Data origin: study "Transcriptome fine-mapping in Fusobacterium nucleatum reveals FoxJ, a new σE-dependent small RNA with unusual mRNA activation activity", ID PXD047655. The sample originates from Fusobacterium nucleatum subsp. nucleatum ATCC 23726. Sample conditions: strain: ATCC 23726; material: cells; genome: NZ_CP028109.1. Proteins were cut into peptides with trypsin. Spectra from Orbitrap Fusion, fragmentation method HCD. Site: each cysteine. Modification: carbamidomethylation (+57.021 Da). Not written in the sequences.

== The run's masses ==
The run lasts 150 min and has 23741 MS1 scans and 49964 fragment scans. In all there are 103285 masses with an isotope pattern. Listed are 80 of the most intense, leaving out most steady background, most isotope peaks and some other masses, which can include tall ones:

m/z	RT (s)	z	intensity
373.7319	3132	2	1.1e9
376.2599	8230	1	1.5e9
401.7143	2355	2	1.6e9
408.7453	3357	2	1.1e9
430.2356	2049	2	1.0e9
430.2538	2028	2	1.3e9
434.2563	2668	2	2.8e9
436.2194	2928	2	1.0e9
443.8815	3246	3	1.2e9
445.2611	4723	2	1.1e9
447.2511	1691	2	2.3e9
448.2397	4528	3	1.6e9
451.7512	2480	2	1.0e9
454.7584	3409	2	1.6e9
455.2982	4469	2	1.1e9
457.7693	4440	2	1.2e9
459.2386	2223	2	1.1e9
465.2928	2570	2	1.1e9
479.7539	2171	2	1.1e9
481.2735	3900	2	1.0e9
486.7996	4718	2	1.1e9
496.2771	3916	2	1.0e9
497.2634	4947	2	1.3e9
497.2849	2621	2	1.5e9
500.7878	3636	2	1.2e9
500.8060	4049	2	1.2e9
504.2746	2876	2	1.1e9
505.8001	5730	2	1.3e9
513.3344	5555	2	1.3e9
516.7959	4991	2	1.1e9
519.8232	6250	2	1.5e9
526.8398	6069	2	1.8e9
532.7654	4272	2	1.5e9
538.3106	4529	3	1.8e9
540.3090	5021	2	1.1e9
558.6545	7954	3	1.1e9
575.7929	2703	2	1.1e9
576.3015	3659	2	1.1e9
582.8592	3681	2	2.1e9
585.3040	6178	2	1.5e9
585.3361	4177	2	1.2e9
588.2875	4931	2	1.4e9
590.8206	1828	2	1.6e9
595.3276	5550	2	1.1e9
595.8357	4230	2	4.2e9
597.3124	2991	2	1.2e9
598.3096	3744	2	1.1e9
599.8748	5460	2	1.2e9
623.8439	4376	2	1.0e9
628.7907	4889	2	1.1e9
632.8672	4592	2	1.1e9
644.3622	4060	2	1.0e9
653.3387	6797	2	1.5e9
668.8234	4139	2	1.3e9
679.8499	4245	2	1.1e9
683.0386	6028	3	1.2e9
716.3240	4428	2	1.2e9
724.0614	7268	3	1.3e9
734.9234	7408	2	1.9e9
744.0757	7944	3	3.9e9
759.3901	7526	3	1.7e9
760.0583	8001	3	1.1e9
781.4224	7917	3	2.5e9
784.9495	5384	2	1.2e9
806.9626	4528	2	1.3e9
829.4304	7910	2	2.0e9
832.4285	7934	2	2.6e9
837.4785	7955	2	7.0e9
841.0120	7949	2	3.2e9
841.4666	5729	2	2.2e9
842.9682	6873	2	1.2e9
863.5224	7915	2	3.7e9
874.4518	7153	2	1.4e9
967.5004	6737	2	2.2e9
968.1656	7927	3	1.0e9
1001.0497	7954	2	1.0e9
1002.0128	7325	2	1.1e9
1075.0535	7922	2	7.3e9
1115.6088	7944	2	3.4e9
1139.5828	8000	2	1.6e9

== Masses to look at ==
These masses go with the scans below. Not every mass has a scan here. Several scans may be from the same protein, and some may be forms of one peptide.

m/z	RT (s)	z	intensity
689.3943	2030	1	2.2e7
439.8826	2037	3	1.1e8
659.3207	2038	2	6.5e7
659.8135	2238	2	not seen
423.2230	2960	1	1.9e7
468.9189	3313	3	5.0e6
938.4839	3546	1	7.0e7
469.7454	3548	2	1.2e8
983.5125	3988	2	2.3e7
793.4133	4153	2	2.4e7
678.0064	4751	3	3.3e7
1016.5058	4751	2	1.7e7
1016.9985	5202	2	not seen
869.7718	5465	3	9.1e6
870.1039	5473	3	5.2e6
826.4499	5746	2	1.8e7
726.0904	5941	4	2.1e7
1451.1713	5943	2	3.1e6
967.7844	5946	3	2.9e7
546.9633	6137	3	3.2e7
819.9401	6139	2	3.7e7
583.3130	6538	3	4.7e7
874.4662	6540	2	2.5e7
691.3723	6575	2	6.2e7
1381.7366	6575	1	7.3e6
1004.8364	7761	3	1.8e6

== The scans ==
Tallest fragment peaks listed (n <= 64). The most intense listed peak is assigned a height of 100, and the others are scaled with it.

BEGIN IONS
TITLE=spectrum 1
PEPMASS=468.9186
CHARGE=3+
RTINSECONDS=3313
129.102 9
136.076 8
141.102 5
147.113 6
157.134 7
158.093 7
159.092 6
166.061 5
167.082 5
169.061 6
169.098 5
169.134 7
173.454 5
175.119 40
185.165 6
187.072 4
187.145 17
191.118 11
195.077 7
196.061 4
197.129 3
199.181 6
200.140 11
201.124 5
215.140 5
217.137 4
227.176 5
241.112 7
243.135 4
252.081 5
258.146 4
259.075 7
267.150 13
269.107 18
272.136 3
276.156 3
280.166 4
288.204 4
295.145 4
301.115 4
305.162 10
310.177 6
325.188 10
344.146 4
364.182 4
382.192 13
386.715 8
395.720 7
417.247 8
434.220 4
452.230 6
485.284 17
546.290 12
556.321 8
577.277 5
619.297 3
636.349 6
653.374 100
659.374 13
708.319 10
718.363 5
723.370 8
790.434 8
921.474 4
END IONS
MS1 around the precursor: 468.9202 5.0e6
Sequences that fit:
  EGAIIMHPAPVNR [99%]
Source protein: Aspartate carbamoyltransferase catalytic subunit (pyrB, Q8RG89)
Peaks accounted for: y1 175.119 | y4 485.284 | y5 556.321 | y6 653.374 | y7 790.434 | y7++ 395.720 | y8 921.474 | b2 187.072 | y1-NH3 158.093 | y2-NH3 272.136 | y6-NH3 636.349 | b2-H2O 169.061 | internal-IMH 382.192

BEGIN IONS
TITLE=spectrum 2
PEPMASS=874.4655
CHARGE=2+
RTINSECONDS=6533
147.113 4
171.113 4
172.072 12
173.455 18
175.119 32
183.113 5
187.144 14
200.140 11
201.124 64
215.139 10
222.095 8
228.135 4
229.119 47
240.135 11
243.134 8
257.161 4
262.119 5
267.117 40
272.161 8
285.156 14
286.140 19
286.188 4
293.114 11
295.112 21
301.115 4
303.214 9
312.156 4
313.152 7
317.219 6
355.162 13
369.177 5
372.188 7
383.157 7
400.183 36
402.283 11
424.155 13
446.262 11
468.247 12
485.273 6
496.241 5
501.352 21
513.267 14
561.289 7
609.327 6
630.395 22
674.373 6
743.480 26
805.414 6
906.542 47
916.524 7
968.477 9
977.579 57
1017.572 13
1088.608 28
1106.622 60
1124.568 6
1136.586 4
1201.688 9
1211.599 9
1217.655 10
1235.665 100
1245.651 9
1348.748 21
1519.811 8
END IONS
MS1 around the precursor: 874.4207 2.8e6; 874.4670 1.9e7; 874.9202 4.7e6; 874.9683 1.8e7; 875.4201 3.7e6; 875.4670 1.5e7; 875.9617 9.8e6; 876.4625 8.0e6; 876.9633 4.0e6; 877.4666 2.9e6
Sequences that fit:
  DLGNIEEAYIEVVKR [99%]
Source protein: Phosphoribosylaminoimidazole-succinocarboxamide synthase (purC, Q8REV1)
Peaks accounted for: y1 175.119 | y2 303.214 | y3 402.283 | y4 501.352 | y5 630.395 | y6 743.480 | y7 906.542 | y8 977.579 | y9 1106.622 | y10 1235.665 | y11 1348.748 | y13 1519.811 | b2 229.119 | b3 286.140 | b4 400.183 | b5 513.267 | y2-NH3 286.188 | y9-H2O 1088.608 | y10-H2O 1217.655 | y10-H2O++ 609.327 | b4-NH3 383.157 | b5-NH3 496.241 | a2 201.124 | a4 372.188 | a5 485.273 | internal-LG 171.113 | internal-GN 172.072 | internal-NI-CO 200.140 | internal-IE-CO 215.139 | internal-NI 228.135 | internal-IE 243.134 | internal-LGN 285.156
Another precursor seems to contribute: MYEISGVYMLDEGLK/2 at m/z 874.42, with y1 147.113 | b2 295.112 | y3 317.219 | b3 424.155 | y4 446.262 | y5 561.289 | y6 674.373 | y7 805.414 | y8 968.477 | y10 1124.568 | y11 1211.599

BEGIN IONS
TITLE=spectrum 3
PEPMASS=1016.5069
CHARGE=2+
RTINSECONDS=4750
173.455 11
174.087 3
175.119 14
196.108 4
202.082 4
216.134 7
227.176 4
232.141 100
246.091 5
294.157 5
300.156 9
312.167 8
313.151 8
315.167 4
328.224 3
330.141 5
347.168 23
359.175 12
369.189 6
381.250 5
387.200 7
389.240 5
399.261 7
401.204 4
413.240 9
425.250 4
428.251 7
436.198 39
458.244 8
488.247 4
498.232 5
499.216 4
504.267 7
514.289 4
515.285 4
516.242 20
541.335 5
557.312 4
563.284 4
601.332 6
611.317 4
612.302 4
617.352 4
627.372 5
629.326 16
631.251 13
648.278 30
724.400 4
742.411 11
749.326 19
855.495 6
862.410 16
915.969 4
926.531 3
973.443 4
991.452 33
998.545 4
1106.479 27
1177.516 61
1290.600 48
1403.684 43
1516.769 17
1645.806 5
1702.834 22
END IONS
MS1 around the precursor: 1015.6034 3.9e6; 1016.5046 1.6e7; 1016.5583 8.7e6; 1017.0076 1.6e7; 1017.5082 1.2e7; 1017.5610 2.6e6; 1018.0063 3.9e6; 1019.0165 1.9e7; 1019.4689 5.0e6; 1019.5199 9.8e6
Sequences that fit:
  NSKGEILLADEITPDTCR [99%]
Source protein: Phosphoribosylaminoimidazole-succinocarboxamide synthase (purC, Q8REV1)
Peaks accounted for: y1 175.119 | y3 436.198 | y5 648.278 | y6 749.326 | y7 862.410 | y8 991.452 | y9 1106.479 | y10 1177.516 | y11 1290.600 | y12 1403.684 | y13 1516.769 | y14 1645.806 | y15 1702.834 | y16++ 915.969 | b2 202.082 | b4 387.200 | b5 516.242 | b6 629.326 | b7 742.411 | b8 855.495 | b9 926.531 | y5-NH3 631.251 | y8-H2O 973.443 | b3-H2O 312.167 | b3-NH3 313.151 | b4-H2O 369.189 | b5-H2O 498.232 | b5-NH3 499.216 | b6-H2O 611.317 | b6-NH3 612.302 | b7-H2O 724.400 | a2 174.087 | a5 488.247 | a6 601.332 | internal-SK 216.134 | internal-IL 227.176 | internal-GEI 300.156 | internal-KGE 315.167 | internal-GEIL 413.240 | internal-KGEI 428.251

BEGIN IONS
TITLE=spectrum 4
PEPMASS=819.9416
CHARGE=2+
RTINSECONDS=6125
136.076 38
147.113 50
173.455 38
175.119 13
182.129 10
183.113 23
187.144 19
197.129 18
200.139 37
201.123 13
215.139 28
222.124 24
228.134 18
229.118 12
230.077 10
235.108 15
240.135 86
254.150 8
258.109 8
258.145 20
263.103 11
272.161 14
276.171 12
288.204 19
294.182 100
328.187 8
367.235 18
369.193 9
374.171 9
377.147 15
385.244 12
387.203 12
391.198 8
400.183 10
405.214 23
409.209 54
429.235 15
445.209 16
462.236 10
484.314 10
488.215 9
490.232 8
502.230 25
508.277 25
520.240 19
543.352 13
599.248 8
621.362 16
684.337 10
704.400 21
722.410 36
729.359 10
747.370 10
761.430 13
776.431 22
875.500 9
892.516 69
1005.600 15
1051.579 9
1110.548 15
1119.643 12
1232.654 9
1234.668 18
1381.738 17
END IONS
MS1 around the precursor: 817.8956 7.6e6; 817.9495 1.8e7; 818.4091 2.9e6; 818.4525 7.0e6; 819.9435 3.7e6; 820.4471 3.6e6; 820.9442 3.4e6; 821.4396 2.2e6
Sequences that fit:
  EKFDNIGITLVDFK [99%]
Source protein: Phosphoribosylaminoimidazole-succinocarboxamide synthase (purC, Q8REV1)
Peaks accounted for: y1 147.113 | y2 294.182 | y3 409.209 | y4 508.277 | y5 621.362 | y6 722.410 | y8 892.516 | y9 1005.600 | y10 1119.643 | y11 1234.668 | y12 1381.738 | b2 258.145 | b3 405.214 | b4 520.240 | b6 747.370 | y2-H2O 276.171 | y3-H2O 391.198 | y6-H2O 704.400 | b2-H2O 240.135 | b3-H2O 387.203 | b4-H2O 502.230 | b6-H2O 729.359 | internal-IT-CO 187.144 | internal-IT-H2O 197.129 | internal-NI-CO 200.139 | internal-IT 215.139 | internal-NI 228.134 | internal-DN 230.077 | internal-FD-CO 235.108 | internal-GIT-H2O 254.150 | internal-FD 263.103 | internal-GIT 272.161 | internal-LVD 328.187 | internal-FDN 377.147 | internal-IGIT 385.244 | internal-DNIG 400.183 | internal-TLVD 429.235 | internal-FDNI 490.232

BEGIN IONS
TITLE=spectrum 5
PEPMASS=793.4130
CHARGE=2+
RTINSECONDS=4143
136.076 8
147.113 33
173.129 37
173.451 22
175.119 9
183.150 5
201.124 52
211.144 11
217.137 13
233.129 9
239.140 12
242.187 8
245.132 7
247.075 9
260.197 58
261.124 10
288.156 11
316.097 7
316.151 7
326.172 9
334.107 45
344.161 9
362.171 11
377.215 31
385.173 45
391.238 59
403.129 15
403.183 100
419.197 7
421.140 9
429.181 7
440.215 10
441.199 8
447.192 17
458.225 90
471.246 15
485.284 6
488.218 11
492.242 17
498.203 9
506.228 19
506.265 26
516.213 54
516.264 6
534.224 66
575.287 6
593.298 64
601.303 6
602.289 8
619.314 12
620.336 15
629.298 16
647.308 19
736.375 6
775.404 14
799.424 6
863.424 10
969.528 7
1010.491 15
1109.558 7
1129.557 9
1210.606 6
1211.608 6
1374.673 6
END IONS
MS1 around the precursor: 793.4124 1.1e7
Sequences that fit:
  NLIGGHSGMEIDKGR picked at isotope +2 [25%]
  KFDTIWSSVFDIK [5%]
More than one sequence is compatible with the scan.
Source protein: Cytosol non-specific dipeptidase (pepD, D5RDB7), if the peptide is right
Fragments explained for the first candidate: y1 175.119 | y10 1129.557 | b8 736.375 | b11 1109.558 | b6-NH3 575.287

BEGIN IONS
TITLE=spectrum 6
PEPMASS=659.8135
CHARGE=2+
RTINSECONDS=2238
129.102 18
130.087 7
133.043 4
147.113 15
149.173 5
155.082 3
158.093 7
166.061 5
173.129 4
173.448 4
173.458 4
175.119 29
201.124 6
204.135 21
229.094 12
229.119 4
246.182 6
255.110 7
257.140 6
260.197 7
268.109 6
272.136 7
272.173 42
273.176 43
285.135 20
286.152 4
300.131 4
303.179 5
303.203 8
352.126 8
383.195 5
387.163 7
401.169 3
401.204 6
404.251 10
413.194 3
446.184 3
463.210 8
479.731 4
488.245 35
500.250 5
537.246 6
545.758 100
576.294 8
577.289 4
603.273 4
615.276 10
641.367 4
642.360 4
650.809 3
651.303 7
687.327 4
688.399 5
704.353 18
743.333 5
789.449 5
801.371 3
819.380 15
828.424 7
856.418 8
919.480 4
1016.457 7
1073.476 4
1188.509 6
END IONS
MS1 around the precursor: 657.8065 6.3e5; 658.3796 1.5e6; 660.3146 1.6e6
Sequences that fit:
  LN(+0.98)DRDQLCQR [99%]
Source protein: Phosphoribosylaminoimidazole-succinocarboxamide synthase (purC, Q8REV1)
Peaks accounted for: y1 175.119 | y2 303.179 | y3 463.210 | y4 576.294 | y5 704.353 | y6 819.380 | y7++ 488.245 | y8++ 545.758 | y9++ 603.273 | b2 229.119 | b4 500.250 | b5 615.276 | b6 743.333 | b7 856.418 | b8 1016.457 | y1-NH3 158.093 | y2-NH3 286.152 | y3-NH3 446.184 | y5-NH3 687.327 | y6-H2O 801.371 | y7-NH3++ 479.731 | y8-NH3 1073.476 | y8-NH3++ 537.246 | y9-NH3 1188.509 | a2 201.124 | a7 828.424 | parent-H2O++ 650.809 | parent-NH3++ 651.303 | internal-DR 272.136 | internal-N(+0.98)DR 387.163 | imm. C(cam) 133.043

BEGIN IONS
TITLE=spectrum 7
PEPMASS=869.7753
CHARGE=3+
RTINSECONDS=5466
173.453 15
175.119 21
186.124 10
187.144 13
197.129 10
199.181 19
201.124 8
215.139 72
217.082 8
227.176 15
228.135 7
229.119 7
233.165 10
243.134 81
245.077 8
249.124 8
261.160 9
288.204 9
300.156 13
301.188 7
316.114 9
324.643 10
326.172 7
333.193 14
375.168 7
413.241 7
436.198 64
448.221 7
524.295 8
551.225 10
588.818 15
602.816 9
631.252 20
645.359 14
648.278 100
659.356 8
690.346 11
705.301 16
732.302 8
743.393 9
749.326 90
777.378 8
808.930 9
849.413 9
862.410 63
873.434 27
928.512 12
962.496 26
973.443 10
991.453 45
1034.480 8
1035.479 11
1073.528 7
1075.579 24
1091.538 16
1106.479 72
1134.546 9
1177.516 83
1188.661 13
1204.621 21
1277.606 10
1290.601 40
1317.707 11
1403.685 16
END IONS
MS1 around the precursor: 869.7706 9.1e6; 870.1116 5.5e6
Against scan 3, the neutral mass is about 575.30 Da heavier. Shared peaks include scan 3's y5, y6, y7, y8, y9, y10, y11 and y12. Shifted by that mass: scan 3's b2 to 777.378 (b7 here), b4 to 962.496 (b9 here), b5 to 1091.538 (b10 here), b6 to 1204.621 (b11 here), b7 to 1317.707 (b12 here).
Sequences that fit:
  IEFGKN(+0.98)SKGEILLADEITPDTCR [85%]
Source protein: Phosphoribosylaminoimidazole-succinocarboxamide synthase (purC, Q8REV1)
Peaks accounted for: y1 175.119 | y3 436.198 | y4 551.225 | y5 648.278 | y5++ 324.643 | y6 749.326 | y6++ 375.168 | y7 862.410 | y8 991.453 | y9 1106.479 | y10 1177.516 | y11 1290.601 | y12 1403.685 | b2 243.134 | b6 690.346 | b7 777.378 | b9 962.496 | b10 1091.538 | b11 1204.621 | b11++ 602.816 | b12 1317.707 | b12++ 659.356 | b15++ 808.930 | y5-NH3 631.252 | y6-NH3 732.302 | y8-H2O 973.443 | b10-H2O 1073.528 | a2 215.139 | internal-GK 186.124 | internal-IL-CO 199.181 | internal-DT 217.082 | internal-IL 227.176 | internal-DE 245.077 | internal-GEI 300.156 | internal-ADE 316.114 | internal-FGK 333.193 | internal-GEIL 413.241 | internal-FGKN(+0.98) 448.221

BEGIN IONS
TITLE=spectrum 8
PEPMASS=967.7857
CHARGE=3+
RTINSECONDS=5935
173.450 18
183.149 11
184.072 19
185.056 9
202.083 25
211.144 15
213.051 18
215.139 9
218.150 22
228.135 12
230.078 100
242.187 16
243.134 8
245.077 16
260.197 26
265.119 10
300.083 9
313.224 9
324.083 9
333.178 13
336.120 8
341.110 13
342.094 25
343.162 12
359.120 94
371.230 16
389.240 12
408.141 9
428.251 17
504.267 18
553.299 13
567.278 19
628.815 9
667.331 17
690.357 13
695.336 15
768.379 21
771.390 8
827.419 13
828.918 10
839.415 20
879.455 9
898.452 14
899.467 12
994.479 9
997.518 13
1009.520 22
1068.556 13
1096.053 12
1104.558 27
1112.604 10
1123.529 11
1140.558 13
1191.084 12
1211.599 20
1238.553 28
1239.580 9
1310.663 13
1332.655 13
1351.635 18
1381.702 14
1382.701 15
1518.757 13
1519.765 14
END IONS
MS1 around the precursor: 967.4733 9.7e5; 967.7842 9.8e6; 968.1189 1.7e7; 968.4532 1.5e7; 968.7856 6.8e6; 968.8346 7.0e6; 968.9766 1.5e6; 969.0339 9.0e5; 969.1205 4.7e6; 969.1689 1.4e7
Sequences that fit:
  NDEYGDPLINDHHAVAMGLATYDELK [99%]
Source protein: Phosphoribosylaminoimidazole-succinocarboxamide synthase (purC, Q8REV1)
Peaks accounted for: y2 260.197 | y3 389.240 | y4 504.267 | y5 667.331 | y6 768.379 | y7 839.415 | y9 1009.520 | y10 1140.558 | y11 1211.599 | y12 1310.663 | y13 1381.702 | y14 1518.757 | y20++ 1104.558 | b2 230.078 | b3 359.120 | y2-H2O 242.187 | y3-H2O 371.230 | y10-NH3 1123.529 | y20-NH3++ 1096.053 | b2-NH3 213.051 | b3-H2O 341.110 | b3-NH3 342.094 | a2 202.083 | internal-PL-CO 183.149 | internal-PL 211.144 | internal-EL-CO 215.139 | internal-IN 228.135 | internal-EL 243.134 | internal-DE 245.077 | internal-TY 265.119 | internal-YGD 336.120 | internal-IND 343.162 | internal-DEY 408.141 | internal-PLIND 553.299 | internal-PLINDH 690.357 | y13 iso1 1382.701 | y14 iso1 1519.765

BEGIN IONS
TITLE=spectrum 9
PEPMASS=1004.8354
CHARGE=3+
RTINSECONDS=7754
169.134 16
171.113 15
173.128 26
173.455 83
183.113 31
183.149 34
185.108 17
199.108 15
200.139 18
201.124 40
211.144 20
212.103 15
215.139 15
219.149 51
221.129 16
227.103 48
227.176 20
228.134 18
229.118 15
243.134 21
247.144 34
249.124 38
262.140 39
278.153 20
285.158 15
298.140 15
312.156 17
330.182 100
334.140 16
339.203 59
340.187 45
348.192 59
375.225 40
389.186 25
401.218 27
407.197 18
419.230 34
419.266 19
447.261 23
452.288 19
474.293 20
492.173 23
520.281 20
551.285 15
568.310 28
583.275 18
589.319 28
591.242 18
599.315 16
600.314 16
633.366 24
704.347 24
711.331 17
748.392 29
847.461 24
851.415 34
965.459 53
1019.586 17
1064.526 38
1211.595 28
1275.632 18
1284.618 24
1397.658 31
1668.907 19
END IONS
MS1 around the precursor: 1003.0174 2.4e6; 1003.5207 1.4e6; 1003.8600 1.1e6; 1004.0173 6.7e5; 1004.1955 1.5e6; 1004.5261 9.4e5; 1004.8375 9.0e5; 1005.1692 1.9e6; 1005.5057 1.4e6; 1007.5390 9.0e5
Sequences that fit:
  VTFVAPEIWKDESLGEFVNFDDVIDK [99%]
Source protein: Aspartate carbamoyltransferase catalytic subunit (pyrB, Q8RG89)
Peaks accounted for: y2 262.140 | y3 375.225 | y4 474.293 | y5 589.319 | y6 704.347 | y7 851.415 | y8 965.459 | y9 1064.526 | y10 1211.595 | y12 1397.658 | b2 201.124 | b3 348.192 | b4 447.261 | b2-H2O 183.113 | b3-H2O 330.182 | a2 173.128 | a4 419.266 | internal-APE 298.140 | internal-GEF 334.140 | internal-PEI 340.187 | internal-TFVA 419.230 | internal-NFDD 492.173

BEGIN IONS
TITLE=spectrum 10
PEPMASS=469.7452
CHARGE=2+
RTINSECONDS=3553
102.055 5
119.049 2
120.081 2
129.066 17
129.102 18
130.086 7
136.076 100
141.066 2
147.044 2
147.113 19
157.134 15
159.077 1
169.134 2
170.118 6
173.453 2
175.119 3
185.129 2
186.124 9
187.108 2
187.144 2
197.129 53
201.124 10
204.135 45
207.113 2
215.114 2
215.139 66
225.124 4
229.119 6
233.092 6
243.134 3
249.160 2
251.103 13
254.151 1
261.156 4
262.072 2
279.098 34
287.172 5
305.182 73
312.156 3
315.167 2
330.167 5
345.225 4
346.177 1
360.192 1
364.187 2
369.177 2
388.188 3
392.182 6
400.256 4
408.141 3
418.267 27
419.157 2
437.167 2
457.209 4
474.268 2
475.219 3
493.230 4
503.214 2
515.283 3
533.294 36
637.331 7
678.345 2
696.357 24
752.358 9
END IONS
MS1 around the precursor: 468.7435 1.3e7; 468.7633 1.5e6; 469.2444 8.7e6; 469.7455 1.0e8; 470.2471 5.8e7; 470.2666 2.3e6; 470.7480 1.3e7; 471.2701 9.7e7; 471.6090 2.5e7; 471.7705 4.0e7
Sequences that fit:
  EIYDITGK [99%]
Source protein: Phosphoribosylaminoimidazole-succinocarboxamide synthase (purC, Q8REV1)
Peaks accounted for: y1 147.113 | y2 204.135 | y3 305.182 | y4 418.267 | y5 533.294 | y6 696.357 | b2 243.134 | y1-H2O 129.102 | y1-NH3 130.086 | y2-H2O 186.124 | y2-NH3 187.108 | y3-H2O 287.172 | y4-H2O 400.256 | y4-NH3++ 201.124 | y5-H2O 515.283 | y6-H2O 678.345 | b2-H2O 225.124 | b3-H2O 388.188 | b4-H2O 503.214 | a1 102.055 | a2 215.139 | internal-TG-H2O 141.066 | internal-TG 159.077 | internal-DI 229.119 | internal-YD-CO 251.103 | internal-YD 279.098 | internal-DIT-H2O 312.156 | internal-DIT 330.167 | internal-IYD 392.182 | internal-YDIT 493.230 | imm. Y 136.076
Another precursor seems to contribute: AIDYEIGR/2 at m/z 468.74, with y1 175.119 | b2 185.129 | y3 345.225 | y4 474.268 | y5 637.331 | y6 752.358

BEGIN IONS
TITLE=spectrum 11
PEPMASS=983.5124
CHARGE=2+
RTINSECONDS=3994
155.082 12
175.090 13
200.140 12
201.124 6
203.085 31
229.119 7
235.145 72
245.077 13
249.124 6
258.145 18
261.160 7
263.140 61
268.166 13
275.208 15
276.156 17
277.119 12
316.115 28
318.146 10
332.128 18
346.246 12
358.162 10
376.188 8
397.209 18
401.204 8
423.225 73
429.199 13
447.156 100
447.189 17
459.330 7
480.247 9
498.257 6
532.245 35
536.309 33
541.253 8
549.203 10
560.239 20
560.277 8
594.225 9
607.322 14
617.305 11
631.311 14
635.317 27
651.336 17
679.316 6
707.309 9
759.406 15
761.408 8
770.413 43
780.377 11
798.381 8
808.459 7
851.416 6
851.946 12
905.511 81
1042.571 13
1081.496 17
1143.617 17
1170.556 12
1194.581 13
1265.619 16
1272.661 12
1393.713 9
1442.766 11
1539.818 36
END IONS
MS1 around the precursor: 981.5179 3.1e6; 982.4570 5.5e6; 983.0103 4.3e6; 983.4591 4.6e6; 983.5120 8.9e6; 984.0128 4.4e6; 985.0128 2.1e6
Sequences that fit: no peptide assigned
Several fragments fit a peptide of similar m/z: VYYPGLETHPGYEIAKK/2 at m/z 983.01, with b2 263.140 | y2 275.208 | y3 346.246 | y4 459.330 | y7 808.459 | y8 905.511 | y9 1042.571 | y10 1143.617 | y11 1272.661 | y13 1442.766 | y14 1539.818

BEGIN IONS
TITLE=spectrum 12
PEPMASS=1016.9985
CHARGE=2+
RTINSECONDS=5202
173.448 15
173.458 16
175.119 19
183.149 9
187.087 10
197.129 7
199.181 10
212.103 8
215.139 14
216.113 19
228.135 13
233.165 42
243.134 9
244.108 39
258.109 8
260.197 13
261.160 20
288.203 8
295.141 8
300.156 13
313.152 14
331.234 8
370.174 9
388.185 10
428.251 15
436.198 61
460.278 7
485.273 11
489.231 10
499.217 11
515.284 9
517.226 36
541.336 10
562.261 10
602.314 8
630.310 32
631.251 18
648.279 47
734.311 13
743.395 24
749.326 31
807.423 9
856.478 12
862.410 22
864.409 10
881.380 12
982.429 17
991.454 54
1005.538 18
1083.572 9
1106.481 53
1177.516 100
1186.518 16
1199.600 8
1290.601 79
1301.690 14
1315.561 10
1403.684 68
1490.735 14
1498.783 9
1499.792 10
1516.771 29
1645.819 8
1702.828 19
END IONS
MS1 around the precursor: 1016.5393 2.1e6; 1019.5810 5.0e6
Relative to scan 3, this peptide measures about 0.98 Da heavier. Recurring here: scan 3's y8, y9, y10, y11, y12, y13, y14 and y15. Shifted by that mass: that scan's b4 to 388.185, b5 to 517.226, b6 to 630.310, b7 to 743.395, b8 to 856.478.
Sequences that fit:
  N(+0.98)SKGEILLADEITPDTCR [98%]
Source protein: Phosphoribosylaminoimidazole-succinocarboxamide synthase (purC, Q8REV1)
Peaks accounted for: y1 175.119 | y3 436.198 | y5 648.279 | y6 749.326 | y7 862.410 | y8 991.454 | y9 1106.481 | y10 1177.516 | y11 1290.601 | y12 1403.684 | y13 1516.771 | y14 1645.819 | y15 1702.828 | b4 388.185 | b5 517.226 | b6 630.310 | b7 743.395 | b8 856.478 | y5-NH3 631.251 | b3-H2O 313.152 | b4-H2O 370.174 | b5-H2O 499.217 | a5 489.231 | a6 602.314 | internal-IT-H2O 197.129 | internal-IT 215.139 | internal-EI 243.134 | internal-GEI 300.156 | internal-KGEI 428.251

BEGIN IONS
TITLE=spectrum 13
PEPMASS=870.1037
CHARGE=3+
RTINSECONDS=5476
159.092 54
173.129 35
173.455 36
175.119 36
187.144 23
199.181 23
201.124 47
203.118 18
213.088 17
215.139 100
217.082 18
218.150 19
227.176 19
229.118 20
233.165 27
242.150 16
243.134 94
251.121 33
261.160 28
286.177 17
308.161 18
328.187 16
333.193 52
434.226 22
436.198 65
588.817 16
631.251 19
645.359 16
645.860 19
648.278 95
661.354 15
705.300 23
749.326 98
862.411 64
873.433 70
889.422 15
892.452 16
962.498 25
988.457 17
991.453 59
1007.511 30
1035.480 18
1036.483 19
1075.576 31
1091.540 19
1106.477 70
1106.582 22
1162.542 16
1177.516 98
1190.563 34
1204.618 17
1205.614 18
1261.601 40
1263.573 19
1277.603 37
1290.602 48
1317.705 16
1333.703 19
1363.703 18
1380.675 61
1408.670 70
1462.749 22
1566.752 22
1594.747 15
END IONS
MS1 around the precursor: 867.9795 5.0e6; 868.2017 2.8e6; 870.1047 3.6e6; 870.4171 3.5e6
Sequences that fit:
  IEFGKN(+0.98)SKGEILLADEITPDTCR picked at isotope +1 [90%]
Source protein: Phosphoribosylaminoimidazole-succinocarboxamide synthase (purC, Q8REV1)
Peaks accounted for: y1 175.119 | y3 436.198 | y5 648.278 | y6 749.326 | y7 862.411 | y8 991.453 | y9 1106.477 | y10 1177.516 | y11 1290.602 | b2 243.134 | b9 962.498 | b10 1091.540 | b11 1204.618 | b12 1317.705 | y5-NH3 631.251 | a2 215.139 | internal-IL-CO 199.181 | internal-PD 213.088 | internal-DT 217.082 | internal-IL 227.176 | internal-FGK 333.193 | b11 iso1 1205.614

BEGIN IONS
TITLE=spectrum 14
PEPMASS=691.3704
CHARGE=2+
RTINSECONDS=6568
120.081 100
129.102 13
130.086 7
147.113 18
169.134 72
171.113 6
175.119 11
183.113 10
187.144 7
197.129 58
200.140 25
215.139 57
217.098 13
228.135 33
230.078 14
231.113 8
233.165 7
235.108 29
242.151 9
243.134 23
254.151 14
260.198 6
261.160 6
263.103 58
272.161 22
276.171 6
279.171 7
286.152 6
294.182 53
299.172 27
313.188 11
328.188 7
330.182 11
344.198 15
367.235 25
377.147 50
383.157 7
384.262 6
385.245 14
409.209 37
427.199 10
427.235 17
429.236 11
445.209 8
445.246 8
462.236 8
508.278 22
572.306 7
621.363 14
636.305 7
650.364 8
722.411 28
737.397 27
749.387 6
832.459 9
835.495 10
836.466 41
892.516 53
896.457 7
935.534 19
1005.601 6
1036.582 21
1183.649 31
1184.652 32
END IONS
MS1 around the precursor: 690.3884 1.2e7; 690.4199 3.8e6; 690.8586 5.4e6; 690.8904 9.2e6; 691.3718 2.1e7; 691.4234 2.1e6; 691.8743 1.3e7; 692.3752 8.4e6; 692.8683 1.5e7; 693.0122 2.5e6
Against scan 4, the neutral mass is about 257.14 Da lighter. The peaks in common include that scan's y1, y2, y3, y4, y5, y6, y8 and y9. Moved by the same mass: that scan's b4 to 263.103 (b2 here).
Sequences that fit:
  FDNIGITLVDFK [99%]
Source protein: Phosphoribosylaminoimidazole-succinocarboxamide synthase (purC, Q8REV1)
Peaks accounted for: y1 147.113 | y2 294.182 | y3 409.209 | y4 508.278 | y5 621.363 | y6 722.411 | y7 835.495 | y8 892.516 | y9 1005.601 | b2 263.103 | b3 377.147 | y1-H2O 129.102 | y1-NH3 130.086 | y2-H2O 276.171 | a2 235.108 | internal-GIT-H2O 254.151 | internal-GIT 272.161 | internal-LVD 328.188 | internal-IGIT 385.245 | internal-TLVD 429.236 | imm. F 120.081

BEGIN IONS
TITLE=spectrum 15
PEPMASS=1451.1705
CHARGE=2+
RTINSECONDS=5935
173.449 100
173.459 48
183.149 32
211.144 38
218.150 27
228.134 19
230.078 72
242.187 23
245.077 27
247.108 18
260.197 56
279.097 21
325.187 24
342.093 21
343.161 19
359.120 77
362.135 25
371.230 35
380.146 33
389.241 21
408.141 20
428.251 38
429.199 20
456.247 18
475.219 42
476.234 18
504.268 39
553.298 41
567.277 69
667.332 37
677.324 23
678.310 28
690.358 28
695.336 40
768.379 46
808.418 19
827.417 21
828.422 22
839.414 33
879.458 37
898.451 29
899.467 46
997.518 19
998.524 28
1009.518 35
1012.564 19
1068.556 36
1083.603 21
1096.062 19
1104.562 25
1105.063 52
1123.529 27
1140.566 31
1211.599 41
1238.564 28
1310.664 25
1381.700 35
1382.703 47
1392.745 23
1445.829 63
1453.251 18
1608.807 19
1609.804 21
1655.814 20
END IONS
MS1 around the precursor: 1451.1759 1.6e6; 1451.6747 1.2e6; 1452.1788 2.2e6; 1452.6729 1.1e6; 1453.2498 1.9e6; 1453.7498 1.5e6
Same neutral mass as scan 8, at another charge and at about the same time. The peaks in common include that scan's y6, y7, y9, y10, y11, y12, y13 and y20++.
Sequences that fit:
  NDEYGDPLINDHHAVAMGLATYDELK [99%]
Source protein: Phosphoribosylaminoimidazole-succinocarboxamide synthase (purC, Q8REV1)
Peaks accounted for: y2 260.197 | y3 389.241 | y4 504.268 | y5 667.332 | y6 768.379 | y7 839.414 | y9 1009.518 | y10 1140.566 | y11 1211.599 | y12 1310.664 | y13 1381.700 | y15 1655.814 | y15++ 828.422 | y20++ 1104.562 | b2 230.078 | b3 359.120 | y2-H2O 242.187 | y3-H2O 371.230 | y10-NH3 1123.529 | b3-NH3 342.093 | internal-IND 343.161 | internal-TYD-H2O 362.135 | internal-TYD 380.146 | internal-DEY 408.141 | internal-LIND 456.247 | internal-PLIND 553.298 | internal-PLINDH 690.358 | y20++ iso1 1105.063 | y13 iso1 1382.703

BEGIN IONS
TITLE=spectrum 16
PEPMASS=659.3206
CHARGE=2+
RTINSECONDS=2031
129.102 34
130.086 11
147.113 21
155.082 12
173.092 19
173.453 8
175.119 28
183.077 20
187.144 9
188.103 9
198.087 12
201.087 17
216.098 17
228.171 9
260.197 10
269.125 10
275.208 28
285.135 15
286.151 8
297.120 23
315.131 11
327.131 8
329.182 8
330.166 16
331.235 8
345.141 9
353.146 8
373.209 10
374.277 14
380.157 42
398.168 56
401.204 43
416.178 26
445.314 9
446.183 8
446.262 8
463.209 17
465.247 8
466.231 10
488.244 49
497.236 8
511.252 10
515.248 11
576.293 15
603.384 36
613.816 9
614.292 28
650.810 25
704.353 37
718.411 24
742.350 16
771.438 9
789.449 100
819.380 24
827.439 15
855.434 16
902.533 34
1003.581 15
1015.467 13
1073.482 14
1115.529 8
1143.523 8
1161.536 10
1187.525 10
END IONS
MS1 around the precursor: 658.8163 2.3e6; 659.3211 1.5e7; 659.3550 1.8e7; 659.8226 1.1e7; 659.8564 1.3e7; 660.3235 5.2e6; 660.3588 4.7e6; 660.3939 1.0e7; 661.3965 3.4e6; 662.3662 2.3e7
Against scan 6, this peptide measures about 0.99 Da lighter. Recurring here: that scan's y1, y3, y4, y5, y6 and y7++. Shifted by that mass: scan 6's b5 to 614.292, b6 to 742.350, b7 to 855.434, b8 to 1015.467.
Sequences that fit:
  LNDRDQLCQR [99%]
Source protein: Phosphoribosylaminoimidazole-succinocarboxamide synthase (purC, Q8REV1)
Peaks accounted for: y1 175.119 | y3 463.209 | y4 576.293 | y5 704.353 | y6 819.380 | y7++ 488.244 | b5 614.292 | b6 742.350 | b7 855.434 | b8 1015.467 | b9 1143.523 | y2-NH3 286.151 | y3-NH3 446.183 | y8-NH3 1073.482 | y9-NH3 1187.525 | a7 827.439 | a9 1115.529 | parent-NH3++ 650.810
Another precursor seems to contribute: EANTIADGTAVKK/2 at m/z 659.36, with y1 147.113 | b2 201.087 | y2 275.208 | b3 315.131 | y3 374.277 | b4 416.178 | y4 445.314 | y6 603.384 | y7 718.411 | y8 789.449 | y9 902.533 | y10 1003.581

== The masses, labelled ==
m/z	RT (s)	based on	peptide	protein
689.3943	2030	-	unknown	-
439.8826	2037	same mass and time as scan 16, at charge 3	LNDRDQLCQR	purC
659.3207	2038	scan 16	LNDRDQLCQR	purC
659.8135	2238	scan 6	LN(+0.98)DRDQLCQR	purC
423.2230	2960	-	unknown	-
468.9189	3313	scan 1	EGAIIMHPAPVNR	pyrB
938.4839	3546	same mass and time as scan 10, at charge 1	EIYDITGK	purC
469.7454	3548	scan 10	EIYDITGK	purC
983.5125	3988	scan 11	unknown	-
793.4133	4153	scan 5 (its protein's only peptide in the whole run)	NLIGGHSGMEIDKGR picked at isotope +2 (only a guess)	pepD, if the peptide is right (rests on one peptide)
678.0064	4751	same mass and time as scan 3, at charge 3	NSKGEILLADEITPDTCR	purC
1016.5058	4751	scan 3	NSKGEILLADEITPDTCR	purC
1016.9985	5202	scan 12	N(+0.98)SKGEILLADEITPDTCR	purC
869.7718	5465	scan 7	IEFGKN(+0.98)SKGEILLADEITPDTCR	purC
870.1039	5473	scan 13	IEFGKN(+0.98)SKGEILLADEITPDTCR picked at isotope +1	purC
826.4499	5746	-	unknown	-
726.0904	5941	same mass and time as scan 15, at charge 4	NDEYGDPLINDHHAVAMGLATYDELK	purC
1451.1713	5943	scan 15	NDEYGDPLINDHHAVAMGLATYDELK	purC
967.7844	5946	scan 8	NDEYGDPLINDHHAVAMGLATYDELK	purC
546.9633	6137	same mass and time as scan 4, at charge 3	EKFDNIGITLVDFK	purC
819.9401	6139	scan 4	EKFDNIGITLVDFK	purC
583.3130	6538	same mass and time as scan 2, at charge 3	DLGNIEEAYIEVVKR	purC
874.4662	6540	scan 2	DLGNIEEAYIEVVKR	purC
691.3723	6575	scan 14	FDNIGITLVDFK	purC
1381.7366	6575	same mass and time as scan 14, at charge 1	FDNIGITLVDFK	purC
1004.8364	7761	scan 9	VTFVAPEIWKDESLGEFVNFDDVIDK	pyrB

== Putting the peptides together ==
- Scans 1 and 9: 2 peptides of Aspartate carbamoyltransferase catalytic subunit (pyrB, Q8RG89). These scans cover residues 183-208 and 252-264 of its 304 residues.
- Scans 2, 3, 4, 6, 7, 8, 10, 12, 13, 14, 15 and 16: 8 peptides of Phosphoribosylaminoimidazole-succinocarboxamide synthase (purC, Q8REV1). These scans cover residues 74-83, 124-157, 164-200 and 218-232 of its 237 residues.